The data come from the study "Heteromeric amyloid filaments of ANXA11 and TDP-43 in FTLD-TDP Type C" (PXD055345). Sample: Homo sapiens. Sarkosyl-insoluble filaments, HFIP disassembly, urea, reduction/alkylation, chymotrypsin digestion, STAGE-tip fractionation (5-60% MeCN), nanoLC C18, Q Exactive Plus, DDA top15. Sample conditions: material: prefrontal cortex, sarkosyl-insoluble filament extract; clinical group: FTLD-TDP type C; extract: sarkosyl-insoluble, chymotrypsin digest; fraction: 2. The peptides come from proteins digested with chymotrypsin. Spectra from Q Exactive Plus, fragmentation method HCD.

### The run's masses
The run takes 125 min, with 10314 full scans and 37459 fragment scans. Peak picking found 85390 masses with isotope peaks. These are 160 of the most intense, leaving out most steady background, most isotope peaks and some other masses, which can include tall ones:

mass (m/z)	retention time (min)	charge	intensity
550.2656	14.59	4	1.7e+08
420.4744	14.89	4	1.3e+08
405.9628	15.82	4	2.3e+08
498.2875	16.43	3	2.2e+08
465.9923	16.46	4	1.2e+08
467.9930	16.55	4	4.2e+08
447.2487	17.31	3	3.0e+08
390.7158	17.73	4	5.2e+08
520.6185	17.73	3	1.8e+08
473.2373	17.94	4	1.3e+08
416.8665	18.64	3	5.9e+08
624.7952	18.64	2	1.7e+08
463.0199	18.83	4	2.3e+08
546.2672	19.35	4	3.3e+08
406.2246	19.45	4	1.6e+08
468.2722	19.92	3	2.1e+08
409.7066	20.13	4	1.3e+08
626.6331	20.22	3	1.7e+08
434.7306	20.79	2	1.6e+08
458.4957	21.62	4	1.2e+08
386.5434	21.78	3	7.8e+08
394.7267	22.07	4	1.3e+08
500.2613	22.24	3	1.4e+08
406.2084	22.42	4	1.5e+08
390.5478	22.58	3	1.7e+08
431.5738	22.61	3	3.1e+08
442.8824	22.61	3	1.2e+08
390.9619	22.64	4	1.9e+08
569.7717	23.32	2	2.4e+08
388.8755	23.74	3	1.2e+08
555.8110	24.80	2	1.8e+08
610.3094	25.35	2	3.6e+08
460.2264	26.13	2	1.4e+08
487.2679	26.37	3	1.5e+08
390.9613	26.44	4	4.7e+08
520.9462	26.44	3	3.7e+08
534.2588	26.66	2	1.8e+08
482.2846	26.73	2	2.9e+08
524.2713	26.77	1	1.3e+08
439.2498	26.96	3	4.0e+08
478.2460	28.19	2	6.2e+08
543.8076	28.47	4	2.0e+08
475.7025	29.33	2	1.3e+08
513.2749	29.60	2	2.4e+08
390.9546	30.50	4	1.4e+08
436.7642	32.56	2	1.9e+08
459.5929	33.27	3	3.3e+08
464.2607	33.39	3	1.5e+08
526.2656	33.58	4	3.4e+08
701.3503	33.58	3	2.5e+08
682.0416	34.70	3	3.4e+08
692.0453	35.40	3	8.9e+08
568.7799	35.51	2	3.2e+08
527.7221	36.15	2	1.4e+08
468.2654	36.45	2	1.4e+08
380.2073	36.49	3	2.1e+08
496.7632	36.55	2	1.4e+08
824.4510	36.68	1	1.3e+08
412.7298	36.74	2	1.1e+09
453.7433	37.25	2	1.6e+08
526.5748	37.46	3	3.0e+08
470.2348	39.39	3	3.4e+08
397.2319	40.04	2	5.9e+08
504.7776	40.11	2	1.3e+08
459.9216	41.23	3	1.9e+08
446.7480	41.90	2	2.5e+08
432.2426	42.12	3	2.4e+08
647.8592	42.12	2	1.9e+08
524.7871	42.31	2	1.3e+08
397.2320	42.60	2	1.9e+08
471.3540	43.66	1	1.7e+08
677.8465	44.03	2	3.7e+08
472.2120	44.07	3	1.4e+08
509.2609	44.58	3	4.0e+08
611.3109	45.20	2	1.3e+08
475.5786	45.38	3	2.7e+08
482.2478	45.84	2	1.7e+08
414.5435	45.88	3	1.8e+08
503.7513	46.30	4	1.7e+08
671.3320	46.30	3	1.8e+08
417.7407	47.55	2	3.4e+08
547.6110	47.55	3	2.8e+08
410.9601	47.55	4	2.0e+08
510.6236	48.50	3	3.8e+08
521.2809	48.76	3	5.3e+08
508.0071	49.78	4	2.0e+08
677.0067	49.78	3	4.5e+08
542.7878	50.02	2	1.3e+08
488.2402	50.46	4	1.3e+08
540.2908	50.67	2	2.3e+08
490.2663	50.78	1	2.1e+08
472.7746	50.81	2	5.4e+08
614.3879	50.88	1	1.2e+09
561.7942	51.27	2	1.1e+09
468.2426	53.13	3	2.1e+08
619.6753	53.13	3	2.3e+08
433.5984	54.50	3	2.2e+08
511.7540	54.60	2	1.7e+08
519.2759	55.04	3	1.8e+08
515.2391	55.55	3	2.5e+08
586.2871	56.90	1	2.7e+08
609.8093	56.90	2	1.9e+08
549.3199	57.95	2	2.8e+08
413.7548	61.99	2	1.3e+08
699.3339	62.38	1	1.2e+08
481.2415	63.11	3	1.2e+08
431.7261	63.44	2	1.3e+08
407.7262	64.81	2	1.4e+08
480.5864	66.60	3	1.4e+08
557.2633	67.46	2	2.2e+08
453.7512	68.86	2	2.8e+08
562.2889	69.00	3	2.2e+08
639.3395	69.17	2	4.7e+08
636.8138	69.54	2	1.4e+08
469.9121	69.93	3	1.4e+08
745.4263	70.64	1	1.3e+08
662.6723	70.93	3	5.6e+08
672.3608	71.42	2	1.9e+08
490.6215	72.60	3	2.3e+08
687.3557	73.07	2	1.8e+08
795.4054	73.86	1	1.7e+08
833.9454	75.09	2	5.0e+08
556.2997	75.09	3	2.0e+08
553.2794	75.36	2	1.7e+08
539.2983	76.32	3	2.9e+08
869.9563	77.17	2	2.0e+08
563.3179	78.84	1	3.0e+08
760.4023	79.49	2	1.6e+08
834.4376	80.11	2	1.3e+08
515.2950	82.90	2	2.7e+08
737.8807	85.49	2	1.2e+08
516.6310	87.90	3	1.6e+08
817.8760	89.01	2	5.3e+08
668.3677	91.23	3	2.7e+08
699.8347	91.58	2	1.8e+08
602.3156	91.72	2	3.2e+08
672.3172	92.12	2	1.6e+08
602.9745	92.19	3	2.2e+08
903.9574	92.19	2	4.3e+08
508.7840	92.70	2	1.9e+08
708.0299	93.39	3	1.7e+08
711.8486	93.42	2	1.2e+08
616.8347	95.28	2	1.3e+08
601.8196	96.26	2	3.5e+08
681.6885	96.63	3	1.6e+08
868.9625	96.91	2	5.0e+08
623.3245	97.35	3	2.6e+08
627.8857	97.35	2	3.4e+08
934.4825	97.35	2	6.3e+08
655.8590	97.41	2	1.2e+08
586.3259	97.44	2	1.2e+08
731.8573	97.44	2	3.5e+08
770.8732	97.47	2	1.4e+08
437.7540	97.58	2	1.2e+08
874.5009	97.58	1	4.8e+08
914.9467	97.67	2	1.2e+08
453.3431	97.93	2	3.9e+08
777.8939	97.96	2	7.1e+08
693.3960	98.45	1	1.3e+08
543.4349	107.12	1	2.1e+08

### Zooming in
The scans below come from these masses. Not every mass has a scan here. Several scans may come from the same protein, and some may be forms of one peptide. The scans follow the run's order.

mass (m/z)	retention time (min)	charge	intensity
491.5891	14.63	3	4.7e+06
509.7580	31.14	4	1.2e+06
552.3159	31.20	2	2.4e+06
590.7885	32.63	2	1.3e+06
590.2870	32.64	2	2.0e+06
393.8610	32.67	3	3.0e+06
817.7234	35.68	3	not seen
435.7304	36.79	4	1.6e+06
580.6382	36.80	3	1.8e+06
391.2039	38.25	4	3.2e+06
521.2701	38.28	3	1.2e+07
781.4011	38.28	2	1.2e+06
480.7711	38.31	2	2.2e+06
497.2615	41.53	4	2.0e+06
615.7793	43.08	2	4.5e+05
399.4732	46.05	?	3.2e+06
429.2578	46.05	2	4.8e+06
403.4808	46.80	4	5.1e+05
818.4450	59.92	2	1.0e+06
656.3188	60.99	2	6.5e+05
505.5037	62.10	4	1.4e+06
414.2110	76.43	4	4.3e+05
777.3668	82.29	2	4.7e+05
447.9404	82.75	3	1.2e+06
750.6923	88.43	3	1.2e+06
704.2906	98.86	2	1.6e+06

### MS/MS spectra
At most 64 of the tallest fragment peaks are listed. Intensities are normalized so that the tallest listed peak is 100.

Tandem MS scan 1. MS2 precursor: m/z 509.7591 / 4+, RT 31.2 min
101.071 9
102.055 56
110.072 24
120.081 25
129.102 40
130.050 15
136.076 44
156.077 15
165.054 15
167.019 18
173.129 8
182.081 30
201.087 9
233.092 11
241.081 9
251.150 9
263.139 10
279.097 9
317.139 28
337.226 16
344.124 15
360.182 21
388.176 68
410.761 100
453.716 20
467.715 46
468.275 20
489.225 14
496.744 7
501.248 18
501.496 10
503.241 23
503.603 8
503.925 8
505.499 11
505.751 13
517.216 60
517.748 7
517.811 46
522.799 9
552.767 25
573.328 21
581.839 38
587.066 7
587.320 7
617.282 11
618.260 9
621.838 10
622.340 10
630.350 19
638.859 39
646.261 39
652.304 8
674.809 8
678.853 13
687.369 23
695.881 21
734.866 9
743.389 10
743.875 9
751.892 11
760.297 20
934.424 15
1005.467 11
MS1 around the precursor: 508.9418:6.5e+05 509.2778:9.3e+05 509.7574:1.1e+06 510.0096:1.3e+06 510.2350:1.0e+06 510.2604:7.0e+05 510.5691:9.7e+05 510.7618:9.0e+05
Peak labels:
m/z 410.761: y6^2
m/z 468.275: y7^2 +D
m/z 517.811: y8^2 +V
m/z 581.839: y9^2 +Q
m/z 638.859: y10^2 +N
m/z 695.881: y11^2 +N
m/z 317.139: b2 +RC[Carbamidomethyl]
m/z 388.176: b3 +A
m/z 517.216: b4 +E
m/z 646.261: b5 +E
m/z 760.297: b6 +N
m/z 573.328: y9-17^2
m/z 630.350: y10-17^2
m/z 687.369: y11-17^2
m/z 751.892: y12-17^2
m/z 360.182: a3
m/z 489.225: a4
m/z 505.499: prec-17^4
m/z 201.087: int(AE)
m/z 101.071: Q immonium
m/z 102.055: E immonium
m/z 120.081: F immonium
m/z 505.751: prec-17^4 iso1
Peptide candidates:
1. RC[Carbamidomethyl]AEENNQVDKRITRF (prob. 99%)
Source protein: Excitatory amino acid transporter 3 (SLC1A1, P43005)

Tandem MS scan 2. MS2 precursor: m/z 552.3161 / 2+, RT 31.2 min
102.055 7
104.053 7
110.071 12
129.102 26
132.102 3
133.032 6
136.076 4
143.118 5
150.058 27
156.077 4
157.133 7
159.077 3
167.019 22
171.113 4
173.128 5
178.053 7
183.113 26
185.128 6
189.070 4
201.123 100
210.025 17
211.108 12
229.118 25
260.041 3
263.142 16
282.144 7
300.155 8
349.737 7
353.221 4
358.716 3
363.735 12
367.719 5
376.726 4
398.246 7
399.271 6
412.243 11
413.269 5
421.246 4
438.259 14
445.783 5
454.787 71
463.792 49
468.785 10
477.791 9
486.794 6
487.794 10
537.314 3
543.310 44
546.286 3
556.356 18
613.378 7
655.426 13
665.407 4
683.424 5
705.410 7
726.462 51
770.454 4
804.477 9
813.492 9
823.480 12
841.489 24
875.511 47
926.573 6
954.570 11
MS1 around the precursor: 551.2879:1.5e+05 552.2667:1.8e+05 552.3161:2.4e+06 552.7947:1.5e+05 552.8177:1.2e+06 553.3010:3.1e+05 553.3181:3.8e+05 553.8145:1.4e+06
Peak labels:
m/z 150.058: y1 +M
m/z 263.142: y2 +I
m/z 705.410: y6
m/z 804.477: y7 +V
m/z 875.511: y8 +A
m/z 438.259: y8^2
m/z 487.794: y9^2 +V
m/z 229.118: b2 +EV
m/z 300.155: b3 +A
m/z 683.424: b6 +VRK
m/z 770.454: b7 +S
m/z 841.489: b8 +A
m/z 421.246: b8^2
m/z 954.570: b9 +I
m/z 477.791: b9^2
m/z 211.108: b2-18
m/z 282.144: b3-18
m/z 537.314: b5-18
m/z 665.407: b6-18
m/z 376.726: b7-18^2
m/z 823.480: b8-18
m/z 412.243: b8-18^2
m/z 468.785: b9-18^2
m/z 102.055: a1
m/z 201.123: a2
m/z 655.426: a6
m/z 813.492: a8
m/z 926.573: a9
m/z 543.310: prec-18^2
m/z 143.118: int(VA-28)
m/z 157.133: int(AI-28)
m/z 159.077: int(SA)
m/z 171.113: int(VA)
m/z 185.128: int(AI)
m/z 104.053: M immonium
Peptide candidates:
1. EVAVRKSAIM (prob. 99%)
Source protein: Peroxisomal acyl-coenzyme A oxidase 1 (ACOX1, Q15067)

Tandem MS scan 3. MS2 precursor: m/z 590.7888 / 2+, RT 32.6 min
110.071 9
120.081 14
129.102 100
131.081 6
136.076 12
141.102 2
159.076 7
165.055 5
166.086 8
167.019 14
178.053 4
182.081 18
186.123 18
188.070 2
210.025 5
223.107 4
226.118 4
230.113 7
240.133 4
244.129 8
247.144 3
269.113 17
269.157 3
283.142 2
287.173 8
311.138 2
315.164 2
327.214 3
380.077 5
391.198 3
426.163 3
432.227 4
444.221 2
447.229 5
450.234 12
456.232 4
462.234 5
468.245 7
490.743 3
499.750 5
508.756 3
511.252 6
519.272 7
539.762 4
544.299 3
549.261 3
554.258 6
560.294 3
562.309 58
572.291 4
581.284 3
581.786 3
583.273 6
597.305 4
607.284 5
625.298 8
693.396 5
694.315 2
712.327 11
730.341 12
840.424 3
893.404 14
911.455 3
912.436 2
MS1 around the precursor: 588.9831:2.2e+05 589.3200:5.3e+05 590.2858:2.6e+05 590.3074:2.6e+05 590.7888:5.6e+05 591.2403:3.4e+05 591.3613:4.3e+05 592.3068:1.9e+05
Peak labels:
m/z 182.081: y1 +Y
m/z 269.113: y2 +S
m/z 468.245: y4 +KA
m/z 583.273: y5 +D
m/z 730.341: y6 +F
m/z 893.404: y7 +Y
m/z 511.252: y8^2 +K
m/z 539.762: y9^2 +G
m/z 159.076: b2 +TG
m/z 287.173: b3 +K
m/z 450.234: b4 +Y
m/z 597.305: b5 +F
m/z 712.327: b6 +D
m/z 840.424: b7 +K
m/z 911.455: b8 +A
m/z 456.232: b8^2
m/z 499.750: b9^2 +S
m/z 269.157: b3-18
m/z 432.227: b4-18
m/z 694.315: b6-18
m/z 447.229: b8-18^2
m/z 490.743: b9-18^2
m/z 131.081: a2
m/z 581.284: prec-18^2
m/z 315.164: int(DKA)
m/z 391.198: int(FDK)
m/z 426.163: int(YFD)
m/z 462.234: int(FDKA)
m/z 554.258: int(KYFD)
m/z 120.081: F immonium
m/z 136.076: Y immonium
m/z 581.786: prec-18^2 iso1
Peptide candidates:
1. TGKYFDKASY with an M+1 precursor (prob. 99%)
Source protein: Transketolase (TKT, P29401)

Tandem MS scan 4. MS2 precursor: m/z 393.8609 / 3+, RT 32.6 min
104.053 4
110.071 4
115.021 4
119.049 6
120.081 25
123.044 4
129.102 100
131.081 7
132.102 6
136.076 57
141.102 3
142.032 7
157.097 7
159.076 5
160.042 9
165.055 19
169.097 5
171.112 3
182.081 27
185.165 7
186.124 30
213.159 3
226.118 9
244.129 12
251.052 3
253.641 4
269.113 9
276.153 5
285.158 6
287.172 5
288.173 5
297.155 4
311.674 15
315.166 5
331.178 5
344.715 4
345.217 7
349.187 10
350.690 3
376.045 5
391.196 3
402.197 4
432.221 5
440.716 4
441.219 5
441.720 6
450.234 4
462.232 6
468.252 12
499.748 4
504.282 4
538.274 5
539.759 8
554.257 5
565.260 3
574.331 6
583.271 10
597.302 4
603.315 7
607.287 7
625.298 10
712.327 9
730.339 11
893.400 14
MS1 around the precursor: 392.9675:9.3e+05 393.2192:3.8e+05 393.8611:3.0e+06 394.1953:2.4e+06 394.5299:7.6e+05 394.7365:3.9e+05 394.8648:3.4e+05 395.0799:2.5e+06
Peak labels:
m/z 182.081: y1 +Y
m/z 269.113: y2 +S
m/z 468.252: y4 +KA
m/z 583.271: y5 +D
m/z 730.339: y6 +F
m/z 893.400: y7 +Y
m/z 539.759: y9^2 +GK
m/z 159.076: b2 +TG
m/z 287.172: b3 +K
m/z 450.234: b4 +Y
m/z 597.302: b5 +F
m/z 712.327: b6 +D
m/z 499.748: b9^2 +KAS
m/z 565.260: y5-18
m/z 432.221: b4-18
m/z 131.081: a2
m/z 315.166: int(DKA)
m/z 349.187: int(GKY)
m/z 391.196: int(FDK)
m/z 402.197: int(DKAS)
m/z 462.232: int(FDKA)
m/z 554.257: int(KYFD)
m/z 120.081: F immonium
m/z 136.076: Y immonium
Peptide candidates:
1. TGKYFDKASY (prob. 99%)
Source protein: Transketolase (TKT, P29401)

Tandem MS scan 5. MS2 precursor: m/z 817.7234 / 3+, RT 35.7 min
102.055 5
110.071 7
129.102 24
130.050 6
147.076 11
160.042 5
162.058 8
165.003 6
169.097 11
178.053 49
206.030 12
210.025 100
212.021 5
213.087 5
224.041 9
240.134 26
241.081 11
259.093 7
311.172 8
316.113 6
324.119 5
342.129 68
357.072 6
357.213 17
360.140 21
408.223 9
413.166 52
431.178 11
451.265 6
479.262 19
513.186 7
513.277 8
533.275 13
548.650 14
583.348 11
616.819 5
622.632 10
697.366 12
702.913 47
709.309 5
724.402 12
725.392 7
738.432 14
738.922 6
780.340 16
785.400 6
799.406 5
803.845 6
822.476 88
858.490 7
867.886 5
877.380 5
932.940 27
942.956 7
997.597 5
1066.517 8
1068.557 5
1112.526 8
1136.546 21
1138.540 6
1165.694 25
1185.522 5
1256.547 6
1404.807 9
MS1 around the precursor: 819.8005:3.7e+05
Peak labels:
m/z 1185.522: y10
m/z 1256.547: y11 +A
m/z 877.380: y16^2
m/z 513.277: b5
m/z 697.366: b7 +PS
m/z 1066.517: b11
m/z 147.076: y2-17^2
m/z 311.172: b3-17
m/z 102.055: E immonium
Peptide candidates:
1. KAQNAPSPGQSQADSSSLEQEKY with an M+1 precursor (prob. 60%)
2. something else (prob. 40%)
Source protein: Myotubularin-related protein 5 (SBF1, O95248), if the peptide is right

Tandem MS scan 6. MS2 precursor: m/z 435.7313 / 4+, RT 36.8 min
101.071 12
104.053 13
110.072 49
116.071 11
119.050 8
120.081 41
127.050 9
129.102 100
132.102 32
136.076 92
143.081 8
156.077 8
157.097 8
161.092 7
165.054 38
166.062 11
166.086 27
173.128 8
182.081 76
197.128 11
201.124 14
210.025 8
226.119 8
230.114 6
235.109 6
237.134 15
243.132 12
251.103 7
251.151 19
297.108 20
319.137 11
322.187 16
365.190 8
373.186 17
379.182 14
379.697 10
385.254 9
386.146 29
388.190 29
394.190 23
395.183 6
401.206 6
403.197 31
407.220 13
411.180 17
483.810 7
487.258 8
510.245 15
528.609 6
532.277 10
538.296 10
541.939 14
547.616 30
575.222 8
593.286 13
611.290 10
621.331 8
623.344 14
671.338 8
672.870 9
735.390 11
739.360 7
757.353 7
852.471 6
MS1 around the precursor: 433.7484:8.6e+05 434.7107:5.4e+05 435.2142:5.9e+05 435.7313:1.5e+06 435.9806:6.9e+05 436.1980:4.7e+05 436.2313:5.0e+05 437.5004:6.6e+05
Peak labels:
m/z 182.081: y1 +Y
m/z 297.108: y2 +D
m/z 623.344: y5 +KVV
m/z 251.151: y6^3 +K
m/z 852.471: y7 +T
m/z 671.338: y11^2
m/z 735.390: y12^2 +K
m/z 528.609: y13^3 +N
m/z 547.616: y14^3 +G
m/z 157.097: b2 +VG
m/z 394.190: b7^2
m/z 373.186: b10^3 +TTK
m/z 672.870: b12^2 +KV
m/z 129.102: a2
m/z 136.076: Y immonium
Peptide candidates:
1. VGNKC[Carbamidomethyl]DLTTKKVVDY (prob. 99%)
Source protein: Ras-related protein Rab-1A (RAB1A, P62820)

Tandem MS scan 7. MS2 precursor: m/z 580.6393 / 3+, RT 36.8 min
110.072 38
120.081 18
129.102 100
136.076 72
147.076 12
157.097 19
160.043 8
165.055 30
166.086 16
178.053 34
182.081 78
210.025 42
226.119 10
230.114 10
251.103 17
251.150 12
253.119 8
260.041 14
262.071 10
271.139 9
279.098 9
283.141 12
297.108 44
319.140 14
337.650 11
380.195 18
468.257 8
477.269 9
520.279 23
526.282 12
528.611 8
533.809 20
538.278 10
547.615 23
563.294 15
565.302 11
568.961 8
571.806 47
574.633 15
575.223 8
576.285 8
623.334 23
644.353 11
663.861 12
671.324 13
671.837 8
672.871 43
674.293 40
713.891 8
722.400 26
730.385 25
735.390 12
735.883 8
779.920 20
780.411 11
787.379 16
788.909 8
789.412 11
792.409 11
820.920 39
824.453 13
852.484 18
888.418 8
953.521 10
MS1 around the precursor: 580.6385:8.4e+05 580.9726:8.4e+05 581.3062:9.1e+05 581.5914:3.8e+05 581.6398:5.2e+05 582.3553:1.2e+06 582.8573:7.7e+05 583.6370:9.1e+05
Same neutral mass as scan 6, in a different charge state and at about the same time. Shared peaks include scan 6's b12^2, y1, y2, y5, y7, y12^2, y13^3 and y14^3.
Peak labels:
m/z 182.081: y1 +Y
m/z 297.108: y2 +D
m/z 623.334: y5 +KVV
m/z 852.484: y7 +TK
m/z 953.521: y8 +T
m/z 477.269: y8^2
m/z 533.809: y9^2 +L
m/z 735.390: y12^2 +KC[Carbamidomethyl]D
m/z 792.409: y13^2 +N
m/z 528.611: y13^3
m/z 820.920: y14^2 +G
m/z 547.615: y14^3
m/z 157.097: b2 +VG
m/z 271.139: b3 +N
m/z 674.293: b6 +KC[Carbamidomethyl]D
m/z 337.650: b6^2
m/z 787.379: b7 +L
m/z 888.418: b8 +T
m/z 672.871: b12^2
m/z 722.400: b13^2 +V
m/z 779.920: b14^2 +D
m/z 279.098: y2-18
m/z 468.257: y8-18^2
m/z 663.861: b12-18^2
m/z 713.891: b13-17^2
m/z 129.102: a2
m/z 574.633: prec-18^3
m/z 136.076: Y immonium
Peptide candidates:
1. VGNKC[Carbamidomethyl]DLTTKKVVDY (prob. 99%)
Source protein: Ras-related protein Rab-1A (RAB1A, P62820)

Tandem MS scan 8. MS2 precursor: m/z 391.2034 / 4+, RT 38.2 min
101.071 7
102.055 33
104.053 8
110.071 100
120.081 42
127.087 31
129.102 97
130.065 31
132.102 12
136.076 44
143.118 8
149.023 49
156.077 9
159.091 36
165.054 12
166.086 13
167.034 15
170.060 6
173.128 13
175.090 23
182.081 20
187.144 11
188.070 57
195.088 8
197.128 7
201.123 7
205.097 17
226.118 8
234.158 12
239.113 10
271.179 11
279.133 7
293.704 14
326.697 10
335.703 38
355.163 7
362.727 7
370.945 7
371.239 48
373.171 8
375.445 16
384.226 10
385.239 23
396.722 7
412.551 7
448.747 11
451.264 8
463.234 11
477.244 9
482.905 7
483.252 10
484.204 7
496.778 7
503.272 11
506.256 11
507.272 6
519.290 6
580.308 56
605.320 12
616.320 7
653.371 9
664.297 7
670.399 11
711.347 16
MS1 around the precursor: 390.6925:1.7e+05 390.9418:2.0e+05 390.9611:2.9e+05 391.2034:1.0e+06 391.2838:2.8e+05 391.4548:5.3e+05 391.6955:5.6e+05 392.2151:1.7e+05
Peak labels:
m/z 205.097: y1 +W
m/z 664.297: y5
m/z 670.399: b7
m/z 335.703: b7^2
m/z 385.239: b8^2 +V
m/z 507.272: b10^2 +ED
m/z 653.371: b7-17
m/z 326.697: b7-18^2
m/z 102.055: E immonium
m/z 159.091: W immonium
Peptide candidates:
1. KGRGITGVEDKESW (prob. 90%)
Source protein: Transketolase (TKT, P29401)

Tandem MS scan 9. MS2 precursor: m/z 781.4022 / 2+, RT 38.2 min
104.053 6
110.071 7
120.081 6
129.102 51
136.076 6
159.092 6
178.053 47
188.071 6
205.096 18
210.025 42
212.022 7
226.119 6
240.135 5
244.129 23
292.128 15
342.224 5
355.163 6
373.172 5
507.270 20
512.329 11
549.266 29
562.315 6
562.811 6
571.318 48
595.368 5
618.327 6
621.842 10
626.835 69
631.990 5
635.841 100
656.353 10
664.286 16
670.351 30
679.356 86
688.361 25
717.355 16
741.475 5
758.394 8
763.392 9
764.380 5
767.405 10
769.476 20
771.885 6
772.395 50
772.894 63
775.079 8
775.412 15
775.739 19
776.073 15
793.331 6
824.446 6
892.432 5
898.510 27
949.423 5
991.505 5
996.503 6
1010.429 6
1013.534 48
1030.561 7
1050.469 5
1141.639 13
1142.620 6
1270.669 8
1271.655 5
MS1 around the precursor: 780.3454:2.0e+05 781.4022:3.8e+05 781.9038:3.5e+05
The same neutral mass as scan 8, in a different charge state and at about the same time. Recurring here: scan 8's b10^2, y1 and y5.
Peak labels:
m/z 205.096: y1 +W
m/z 292.128: y2 +S
m/z 549.266: y4 +KE
m/z 664.286: y5 +D
m/z 793.331: y6 +E
m/z 949.423: y8 +GV
m/z 1050.469: y9 +T
m/z 717.355: y13^2
m/z 342.224: b3 +KGR
m/z 512.329: b5 +GI
m/z 898.510: b9
m/z 1013.534: b10 +D
m/z 507.270: b10^2
m/z 1141.639: b11 +K
m/z 571.318: b11^2
m/z 1270.669: b12 +E
m/z 635.841: b12^2
m/z 679.356: b13^2 +S
m/z 595.368: b6-18
m/z 996.503: b10-17
m/z 562.315: b11-18^2
m/z 626.835: b12-18^2
m/z 670.351: b13-18^2
m/z 772.395: prec-18^2
m/z 772.894: prec-17^2
m/z 244.129: int(DK)
m/z 355.163: int(EDK-18)
m/z 373.172: int(EDK)
m/z 159.092: W immonium
Peptide candidates:
1. KGRGITGVEDKESW (prob. 99%)
Source protein: Transketolase (TKT, P29401)

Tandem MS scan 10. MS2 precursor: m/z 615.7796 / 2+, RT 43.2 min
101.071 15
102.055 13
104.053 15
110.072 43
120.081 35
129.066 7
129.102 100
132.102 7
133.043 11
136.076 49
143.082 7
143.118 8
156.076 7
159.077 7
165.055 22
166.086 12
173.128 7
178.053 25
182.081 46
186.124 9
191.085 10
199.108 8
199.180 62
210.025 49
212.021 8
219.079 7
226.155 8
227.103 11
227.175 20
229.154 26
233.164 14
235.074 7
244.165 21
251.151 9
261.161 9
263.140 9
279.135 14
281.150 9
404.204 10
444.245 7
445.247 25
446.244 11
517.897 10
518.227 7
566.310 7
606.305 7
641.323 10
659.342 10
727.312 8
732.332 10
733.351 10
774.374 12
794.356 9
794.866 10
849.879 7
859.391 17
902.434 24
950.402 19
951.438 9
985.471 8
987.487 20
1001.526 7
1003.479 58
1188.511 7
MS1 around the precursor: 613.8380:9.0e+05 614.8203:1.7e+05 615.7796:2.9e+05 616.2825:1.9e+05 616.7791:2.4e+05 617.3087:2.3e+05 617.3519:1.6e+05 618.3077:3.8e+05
Peak labels:
m/z 182.081: y1 +Y
m/z 281.150: y2 +V
m/z 219.079: b2 +SM
m/z 446.244: b4 +KV
m/z 733.351: b7 +TGE
m/z 950.402: b9 +GC[Carbamidomethyl]
m/z 263.140: y2-18
m/z 191.085: a2
m/z 102.055: E immonium
m/z 104.053: M immonium
m/z 133.043: C(cam) immonium
m/z 136.076: Y immonium
Peptide candidates:
1. SMKVTGEGC[Carbamidomethyl]VY (prob. 99%)
Source protein: Alpha-2-macroglobulin (A2M, P01023)

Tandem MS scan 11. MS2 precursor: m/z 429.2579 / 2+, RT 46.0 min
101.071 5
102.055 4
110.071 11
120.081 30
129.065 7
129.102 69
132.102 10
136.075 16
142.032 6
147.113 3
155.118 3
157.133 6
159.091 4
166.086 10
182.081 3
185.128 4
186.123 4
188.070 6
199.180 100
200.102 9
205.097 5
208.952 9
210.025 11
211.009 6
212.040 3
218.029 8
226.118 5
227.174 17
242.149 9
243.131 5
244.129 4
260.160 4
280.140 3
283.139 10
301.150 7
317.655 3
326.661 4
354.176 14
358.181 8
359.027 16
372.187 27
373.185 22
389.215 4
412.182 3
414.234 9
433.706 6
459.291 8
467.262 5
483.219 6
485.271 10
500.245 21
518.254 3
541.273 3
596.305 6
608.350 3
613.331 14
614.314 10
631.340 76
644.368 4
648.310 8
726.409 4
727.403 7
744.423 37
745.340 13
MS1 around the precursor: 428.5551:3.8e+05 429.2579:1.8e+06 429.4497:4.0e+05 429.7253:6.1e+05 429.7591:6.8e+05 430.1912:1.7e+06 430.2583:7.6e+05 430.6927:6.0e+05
Peak labels:
m/z 132.102: y1 +L
m/z 260.160: y2 +Q
m/z 459.291: y4 +KA
m/z 631.340: y6 +GD
m/z 744.423: y7 +L
m/z 227.174: b2 +IL
m/z 726.409: b7
m/z 242.149: y2-18
m/z 243.131: y2-17
m/z 613.331: y6-18
m/z 614.314: y6-17
m/z 727.403: y7-17
m/z 199.180: a2
m/z 301.150: int(GDK)
m/z 372.187: int(GDKA)
m/z 414.234: int(LGDK)
m/z 101.071: Q immonium
Peptide candidates:
1. ILGDKAQL (prob. 99%)
Source protein: Myotubularin-related protein 5 (SBF1, O95248)

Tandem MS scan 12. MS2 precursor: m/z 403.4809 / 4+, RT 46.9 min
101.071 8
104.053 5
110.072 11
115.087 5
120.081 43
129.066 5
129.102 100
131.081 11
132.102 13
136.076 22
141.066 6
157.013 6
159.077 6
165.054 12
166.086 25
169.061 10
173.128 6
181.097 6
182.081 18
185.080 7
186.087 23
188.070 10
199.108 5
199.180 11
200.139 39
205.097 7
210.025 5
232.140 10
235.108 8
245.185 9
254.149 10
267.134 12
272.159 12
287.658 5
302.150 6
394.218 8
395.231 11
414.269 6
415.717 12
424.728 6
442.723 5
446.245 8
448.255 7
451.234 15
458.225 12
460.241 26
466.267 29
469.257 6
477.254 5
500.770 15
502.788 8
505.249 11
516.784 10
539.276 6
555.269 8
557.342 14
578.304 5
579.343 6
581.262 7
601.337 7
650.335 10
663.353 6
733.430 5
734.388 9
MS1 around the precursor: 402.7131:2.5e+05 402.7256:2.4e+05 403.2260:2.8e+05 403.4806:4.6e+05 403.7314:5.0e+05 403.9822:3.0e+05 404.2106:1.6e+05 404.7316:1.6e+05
Peak labels:
m/z 166.086: y1 +F
m/z 267.134: y2 +T
m/z 395.231: y3 +K
m/z 466.267: y4 +A
m/z 579.343: y5 +I
m/z 186.087: b2 +GQ
m/z 650.335: b6
m/z 424.728: b8^2 +PT
m/z 460.241: b9^2 +A
m/z 516.784: b10^2 +I
m/z 448.255: y4-18
m/z 169.061: b2-17
m/z 505.249: b5-17
m/z 415.717: b8-18^2
m/z 451.234: b9-18^2
m/z 394.218: int(KHQ)
m/z 414.269: int(IAKT)
m/z 101.071: Q immonium
m/z 110.072: H immonium
m/z 120.081: F immonium
Peptide candidates:
1. GQAKHQPTAIIAKTF (prob. 99%)
Source protein: Transketolase (TKT, P29401)

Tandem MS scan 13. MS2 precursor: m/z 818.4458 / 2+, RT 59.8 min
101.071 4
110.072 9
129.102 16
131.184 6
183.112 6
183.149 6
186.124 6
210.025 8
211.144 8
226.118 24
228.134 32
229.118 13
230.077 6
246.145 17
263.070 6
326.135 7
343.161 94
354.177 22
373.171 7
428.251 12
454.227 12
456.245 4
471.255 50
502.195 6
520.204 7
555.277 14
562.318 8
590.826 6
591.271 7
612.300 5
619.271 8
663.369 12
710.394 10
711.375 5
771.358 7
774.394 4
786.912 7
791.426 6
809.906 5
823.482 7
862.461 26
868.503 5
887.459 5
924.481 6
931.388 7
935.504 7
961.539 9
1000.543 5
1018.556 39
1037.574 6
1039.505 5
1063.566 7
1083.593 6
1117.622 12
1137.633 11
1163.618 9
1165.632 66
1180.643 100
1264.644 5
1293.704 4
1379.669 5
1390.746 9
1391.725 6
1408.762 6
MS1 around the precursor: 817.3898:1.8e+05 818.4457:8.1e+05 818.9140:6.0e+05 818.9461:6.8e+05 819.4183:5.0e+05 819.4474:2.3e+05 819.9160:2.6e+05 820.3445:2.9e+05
Peak labels:
m/z 246.145: y2 +QV
m/z 471.255: y4 +PQ
m/z 868.503: y7 +RIQ
m/z 1083.593: y9 +SQ
m/z 1180.643: y10 +P
m/z 590.826: y10^2
m/z 1408.762: y12 +DL
m/z 228.134: b2 +LN
m/z 343.161: b3 +D
m/z 456.245: b4 +L
m/z 924.481: b8
m/z 1037.574: b9 +I
m/z 1165.632: b10 +Q
m/z 1390.746: b12 +PQ
m/z 229.118: y2-17
m/z 454.227: y4-17
m/z 1163.618: y10-17
m/z 1391.725: y12-17
m/z 326.135: b3-17
m/z 428.251: a4
m/z 1137.633: a10
m/z 183.149: int(LP-28)
m/z 211.144: int(LP)
m/z 226.118: int(QP)
m/z 230.077: int(ND)
m/z 354.177: int(QPQ)
m/z 710.394: int(PSQRIQ)
m/z 101.071: Q immonium
Peptide candidates:
1. LNDLPSQRIQPQQV (prob. 99%)
Source protein: Peroxisomal acyl-coenzyme A oxidase 1 (ACOX1, Q15067)

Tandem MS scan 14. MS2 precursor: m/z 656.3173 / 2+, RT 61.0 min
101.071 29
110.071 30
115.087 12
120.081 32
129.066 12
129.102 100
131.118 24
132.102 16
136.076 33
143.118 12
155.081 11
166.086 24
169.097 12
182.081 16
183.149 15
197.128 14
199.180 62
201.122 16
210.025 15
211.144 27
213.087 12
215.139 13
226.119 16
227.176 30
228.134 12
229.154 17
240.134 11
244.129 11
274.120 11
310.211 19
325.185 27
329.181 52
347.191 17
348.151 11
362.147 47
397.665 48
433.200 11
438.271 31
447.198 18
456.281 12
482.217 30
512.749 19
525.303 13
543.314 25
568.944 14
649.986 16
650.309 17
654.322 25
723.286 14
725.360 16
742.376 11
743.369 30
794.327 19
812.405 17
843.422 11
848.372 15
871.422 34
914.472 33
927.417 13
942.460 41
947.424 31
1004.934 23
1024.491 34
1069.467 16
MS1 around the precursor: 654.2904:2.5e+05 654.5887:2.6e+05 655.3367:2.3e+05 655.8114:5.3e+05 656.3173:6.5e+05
Peak labels: none
Peptide candidates: none found

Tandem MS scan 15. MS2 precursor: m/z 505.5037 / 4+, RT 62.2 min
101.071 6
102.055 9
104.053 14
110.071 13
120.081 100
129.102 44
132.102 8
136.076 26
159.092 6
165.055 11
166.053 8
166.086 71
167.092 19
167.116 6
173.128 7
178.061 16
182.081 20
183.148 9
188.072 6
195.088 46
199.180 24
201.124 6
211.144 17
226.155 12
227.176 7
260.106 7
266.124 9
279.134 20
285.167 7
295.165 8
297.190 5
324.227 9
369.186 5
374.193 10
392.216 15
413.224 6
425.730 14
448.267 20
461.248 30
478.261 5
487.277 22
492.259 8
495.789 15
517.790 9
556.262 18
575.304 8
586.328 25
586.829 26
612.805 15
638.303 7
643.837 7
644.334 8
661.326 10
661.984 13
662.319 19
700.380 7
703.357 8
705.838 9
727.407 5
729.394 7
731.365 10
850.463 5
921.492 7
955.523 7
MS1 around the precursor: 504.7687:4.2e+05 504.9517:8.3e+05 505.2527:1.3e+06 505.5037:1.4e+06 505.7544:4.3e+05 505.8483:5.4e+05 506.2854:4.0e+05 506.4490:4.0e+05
Peak labels:
m/z 166.086: y1 +F
m/z 195.088: b2 +GH
m/z 266.124: b3 +A
m/z 369.186: b7^2
m/z 425.730: b8^2 +I
m/z 921.492: b9 +A
m/z 461.248: b9^2
m/z 517.790: b10^2 +L
m/z 575.304: b11^2 +D
m/z 661.326: b13^2 +GD
m/z 167.092: a2
m/z 110.071: H immonium
m/z 120.081: F immonium
Peptide candidates:
1. GHASDRIIALDGDTKNSTF with an M+1 precursor (prob. 98%)
Source protein: Transketolase (TKT, P29401)

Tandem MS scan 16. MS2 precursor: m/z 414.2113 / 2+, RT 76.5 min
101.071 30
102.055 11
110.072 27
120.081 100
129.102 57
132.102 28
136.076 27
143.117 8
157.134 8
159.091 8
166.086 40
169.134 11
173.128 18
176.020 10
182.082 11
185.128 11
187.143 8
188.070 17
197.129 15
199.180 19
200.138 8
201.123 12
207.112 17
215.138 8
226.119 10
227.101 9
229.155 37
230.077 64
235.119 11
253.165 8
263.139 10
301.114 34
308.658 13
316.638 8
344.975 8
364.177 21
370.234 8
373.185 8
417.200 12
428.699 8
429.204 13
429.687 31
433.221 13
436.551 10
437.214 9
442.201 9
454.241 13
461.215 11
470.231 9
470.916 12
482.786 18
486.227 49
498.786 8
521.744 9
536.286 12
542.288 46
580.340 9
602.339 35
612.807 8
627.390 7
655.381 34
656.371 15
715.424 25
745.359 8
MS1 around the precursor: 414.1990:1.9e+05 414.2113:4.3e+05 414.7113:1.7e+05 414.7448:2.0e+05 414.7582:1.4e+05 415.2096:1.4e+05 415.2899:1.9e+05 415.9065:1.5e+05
Peak labels: none
Peptide candidates: unknown

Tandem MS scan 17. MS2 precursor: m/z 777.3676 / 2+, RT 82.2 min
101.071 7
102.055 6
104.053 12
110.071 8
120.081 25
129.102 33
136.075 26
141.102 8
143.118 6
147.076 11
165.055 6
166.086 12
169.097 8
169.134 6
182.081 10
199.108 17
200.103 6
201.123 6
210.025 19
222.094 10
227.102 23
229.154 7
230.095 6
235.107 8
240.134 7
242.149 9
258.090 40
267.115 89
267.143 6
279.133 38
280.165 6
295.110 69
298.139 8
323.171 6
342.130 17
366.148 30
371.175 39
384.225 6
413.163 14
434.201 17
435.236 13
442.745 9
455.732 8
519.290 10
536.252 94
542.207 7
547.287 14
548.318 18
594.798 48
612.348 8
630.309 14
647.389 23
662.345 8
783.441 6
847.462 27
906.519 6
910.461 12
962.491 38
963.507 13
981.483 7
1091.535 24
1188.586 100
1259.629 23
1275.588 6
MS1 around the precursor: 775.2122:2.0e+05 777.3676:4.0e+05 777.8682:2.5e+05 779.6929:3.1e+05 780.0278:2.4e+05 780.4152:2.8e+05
Peak labels:
m/z 182.081: y1 +Y
m/z 279.133: y2 +P
m/z 435.236: y3 +R
m/z 548.318: y4 +L
m/z 647.389: y5 +V
m/z 847.462: y7 +AE
m/z 962.491: y8 +D
m/z 1091.535: y9 +E
m/z 1188.586: y10 +P
m/z 594.798: y10^2
m/z 1259.629: y11 +A
m/z 295.110: b2 +MY
m/z 366.148: b3 +A
m/z 267.115: a2
m/z 141.102: int(AP-28)
m/z 169.097: int(AP)
m/z 199.108: int(PE-28)
m/z 227.102: int(PE)
m/z 235.107: int(YA)
m/z 298.139: int(APE)
m/z 342.130: int(PED)
m/z 413.163: int(APED)
m/z 542.207: int(PEDAE)
m/z 102.055: E immonium
m/z 104.053: M immonium
m/z 136.075: Y immonium
Peptide candidates:
1. MYAPEDAEVLRPY (prob. 99%)
Source protein: Myotubularin-related protein 5 (SBF1, O95248)

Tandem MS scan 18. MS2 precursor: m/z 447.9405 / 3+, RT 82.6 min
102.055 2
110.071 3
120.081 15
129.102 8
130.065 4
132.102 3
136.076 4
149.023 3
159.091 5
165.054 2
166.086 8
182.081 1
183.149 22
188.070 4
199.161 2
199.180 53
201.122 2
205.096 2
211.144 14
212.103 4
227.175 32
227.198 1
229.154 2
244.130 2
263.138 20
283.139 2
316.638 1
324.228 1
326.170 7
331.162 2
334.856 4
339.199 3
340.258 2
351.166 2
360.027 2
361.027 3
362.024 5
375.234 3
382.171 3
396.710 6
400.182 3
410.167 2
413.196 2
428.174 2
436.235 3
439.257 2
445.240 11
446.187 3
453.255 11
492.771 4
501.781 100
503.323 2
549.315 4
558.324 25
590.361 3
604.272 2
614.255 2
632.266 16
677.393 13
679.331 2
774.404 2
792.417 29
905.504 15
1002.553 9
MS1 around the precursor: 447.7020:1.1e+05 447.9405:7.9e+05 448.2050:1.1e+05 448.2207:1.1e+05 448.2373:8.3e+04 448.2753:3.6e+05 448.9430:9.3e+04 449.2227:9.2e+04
Peak labels:
m/z 132.102: y1 +L
m/z 375.234: y3 +SR
m/z 503.323: y4 +K
m/z 590.361: y5 +S
m/z 677.393: y6 +S
m/z 339.199: y6^2
m/z 792.417: y7 +D
m/z 396.710: y7^2
m/z 905.504: y8 +L
m/z 453.255: y8^2
m/z 1002.553: y9 +P
m/z 501.781: y9^2
m/z 334.856: y9^3
m/z 558.324: y10^2 +L
m/z 227.175: b2 +LL
m/z 340.258: b3 +L
m/z 774.404: y7-18
m/z 492.771: y9-18^2
m/z 549.315: y10-18^2
m/z 199.180: a2
m/z 183.149: int(LP-28)
m/z 211.144: int(LP)
m/z 324.228: int(LLP)
m/z 326.170: int(PLD)
m/z 439.257: int(LPLD)
Peptide candidates:
1. LLLPLDSSKSRL (prob. 99%)
Source protein: Myotubularin-related protein 5 (SBF1, O95248)

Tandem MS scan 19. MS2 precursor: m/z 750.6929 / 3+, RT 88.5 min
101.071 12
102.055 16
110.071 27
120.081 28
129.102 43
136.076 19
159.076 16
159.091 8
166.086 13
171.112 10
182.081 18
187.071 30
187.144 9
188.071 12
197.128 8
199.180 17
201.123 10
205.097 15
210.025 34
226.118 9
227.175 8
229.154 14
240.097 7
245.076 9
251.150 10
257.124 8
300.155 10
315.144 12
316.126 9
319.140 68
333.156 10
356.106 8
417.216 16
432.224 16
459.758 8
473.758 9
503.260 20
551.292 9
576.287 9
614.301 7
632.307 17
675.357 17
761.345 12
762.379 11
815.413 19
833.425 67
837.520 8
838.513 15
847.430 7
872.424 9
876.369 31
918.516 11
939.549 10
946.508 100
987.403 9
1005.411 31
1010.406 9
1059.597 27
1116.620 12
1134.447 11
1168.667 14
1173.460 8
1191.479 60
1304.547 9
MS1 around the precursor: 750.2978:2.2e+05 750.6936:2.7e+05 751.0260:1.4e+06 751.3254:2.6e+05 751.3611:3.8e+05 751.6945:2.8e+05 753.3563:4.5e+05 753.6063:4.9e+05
Peak labels:
m/z 182.081: y1 +Y
m/z 319.140: y2 +H
m/z 432.224: y3 +L
m/z 503.260: y4 +A
m/z 632.307: y5 +E
m/z 761.345: y6 +E
m/z 876.369: y7 +D
m/z 1005.411: y8 +E
m/z 1134.447: y9 +E
m/z 1191.479: y10 +G
m/z 576.287: b5
m/z 675.357: b6 +V
m/z 833.425: b8 +SA
m/z 417.216: b8^2
m/z 946.508: b9 +L
m/z 473.758: b9^2
m/z 1059.597: b10 +L
m/z 1116.620: b11 +G
m/z 987.403: y8-18
m/z 1173.460: y10-18
m/z 815.413: b8-18
m/z 918.516: a9
m/z 159.076: int(SA)
m/z 171.112: int(LG)
m/z 187.071: int(GE)
m/z 199.180: int(LL-28)
m/z 226.118: int(PQ)
m/z 227.175: int(LL)
m/z 245.076: int(ED)
m/z 251.150: int(LH)
m/z 300.155: int(LGE)
m/z 101.071: Q immonium
m/z 102.055: E immonium
m/z 110.071: H immonium
m/z 136.076: Y immonium
Peptide candidates:
1. VNHPQVSALLGEEDEEALHY (prob. 99%)
Source protein: Protein SET (SET, Q01105)

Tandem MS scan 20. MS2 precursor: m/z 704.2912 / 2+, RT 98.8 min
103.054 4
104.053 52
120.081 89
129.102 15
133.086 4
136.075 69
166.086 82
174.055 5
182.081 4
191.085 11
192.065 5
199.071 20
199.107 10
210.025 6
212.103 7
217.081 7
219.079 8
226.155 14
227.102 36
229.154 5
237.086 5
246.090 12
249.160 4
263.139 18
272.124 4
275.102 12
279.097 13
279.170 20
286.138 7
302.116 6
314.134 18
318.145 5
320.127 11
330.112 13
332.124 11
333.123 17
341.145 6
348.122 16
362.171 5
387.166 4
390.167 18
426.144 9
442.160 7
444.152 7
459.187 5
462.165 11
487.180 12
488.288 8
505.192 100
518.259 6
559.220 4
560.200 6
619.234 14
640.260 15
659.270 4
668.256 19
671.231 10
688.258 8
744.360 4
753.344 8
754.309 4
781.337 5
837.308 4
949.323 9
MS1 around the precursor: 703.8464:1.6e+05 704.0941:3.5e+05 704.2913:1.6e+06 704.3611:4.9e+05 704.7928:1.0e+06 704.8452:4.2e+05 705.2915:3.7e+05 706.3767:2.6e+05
Peak labels:
m/z 166.086: y1 +F
m/z 279.170: y2 +L
m/z 217.081: b2 +[Acetyl]-SS
m/z 348.122: b3 +M
m/z 462.165: b4 +N
m/z 559.220: b5 +P
m/z 688.258: b6 +E
m/z 199.071: b2-18
m/z 330.112: b3-18
m/z 444.152: b4-18
m/z 671.231: b6-17
m/z 949.323: b8-17
m/z 320.127: a3
m/z 191.085: int(SM-28)
m/z 199.107: int(PE-28)
m/z 212.103: int(NP)
m/z 219.079: int(SM)
m/z 227.102: int(PE)
m/z 246.090: int(MN)
m/z 279.097: int(YD)
m/z 333.123: int(SMN)
m/z 341.145: int(NPE)
m/z 390.167: int(PEY)
m/z 442.160: int(YDY)
m/z 505.192: int(PEYD)
m/z 668.256: int(PEYDY)
m/z 781.337: int(PEYDYL)
m/z 104.053: M immonium
m/z 120.081: F immonium
m/z 136.075: Y immonium
Peptide candidates:
1. [Acetyl]-SSMNPEYDYLF (prob. 99%)
Source protein: Ras-related protein Rab-1A (RAB1A, P62820)

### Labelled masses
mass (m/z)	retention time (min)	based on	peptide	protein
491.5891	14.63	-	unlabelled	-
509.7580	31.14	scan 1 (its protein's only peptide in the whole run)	RC[Carbamidomethyl]AEENNQVDKRITRF	SLC1A1 (rests on one peptide)
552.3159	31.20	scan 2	EVAVRKSAIM	ACOX1
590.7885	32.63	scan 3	TGKYFDKASY with an M+1 precursor	TKT
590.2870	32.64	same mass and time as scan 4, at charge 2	TGKYFDKASY	TKT
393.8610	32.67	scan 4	TGKYFDKASY	TKT
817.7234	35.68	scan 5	KAQNAPSPGQSQADSSSLEQEKY with an M+1 precursor (uncertain)	SBF1, if the peptide is right
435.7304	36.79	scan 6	VGNKC[Carbamidomethyl]DLTTKKVVDY	RAB1A
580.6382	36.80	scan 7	VGNKC[Carbamidomethyl]DLTTKKVVDY	RAB1A
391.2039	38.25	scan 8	KGRGITGVEDKESW	TKT
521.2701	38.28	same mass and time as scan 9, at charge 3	KGRGITGVEDKESW	TKT
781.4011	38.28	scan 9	KGRGITGVEDKESW	TKT
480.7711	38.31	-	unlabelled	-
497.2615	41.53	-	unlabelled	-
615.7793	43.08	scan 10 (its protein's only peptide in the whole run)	SMKVTGEGC[Carbamidomethyl]VY	A2M (rests on one peptide)
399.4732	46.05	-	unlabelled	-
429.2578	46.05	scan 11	ILGDKAQL	SBF1
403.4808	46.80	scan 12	GQAKHQPTAIIAKTF	TKT
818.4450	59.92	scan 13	LNDLPSQRIQPQQV	ACOX1
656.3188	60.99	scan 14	unlabelled	-
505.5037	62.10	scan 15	GHASDRIIALDGDTKNSTF with an M+1 precursor	TKT
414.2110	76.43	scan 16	unlabelled	-
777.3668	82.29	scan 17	MYAPEDAEVLRPY	SBF1
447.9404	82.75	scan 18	LLLPLDSSKSRL	SBF1
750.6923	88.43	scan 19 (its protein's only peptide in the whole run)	VNHPQVSALLGEEDEEALHY	SET (rests on one peptide)
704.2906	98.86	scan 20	[Acetyl]-SSMNPEYDYLF	RAB1A

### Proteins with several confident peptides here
- Scans 2 and 13: 2 peptides of Peroxisomal acyl-coenzyme A oxidase 1 (ACOX1, Q15067). These scans cover residues 61-70 and 455-468 of its 660 residues.
- Scans 3, 4, 8, 9, 12 and 15: 4 peptides of Transketolase (TKT, P29401). These scans cover residues 138-147, 229-257 and 329-347 of its 623 residues.
- Scans 6, 7 and 20: 2 peptides of Ras-related protein Rab-1A (RAB1A, P62820). These scans cover residues 2-12 and 122-136 of its 205 residues.
- Scans 11, 17 and 18: 3 peptides of Myotubularin-related protein 5 (SBF1, O95248). These scans cover residues 768-779, 1329-1336 and 1572-1584 of its 1868 residues. Scan 5 may belong here too.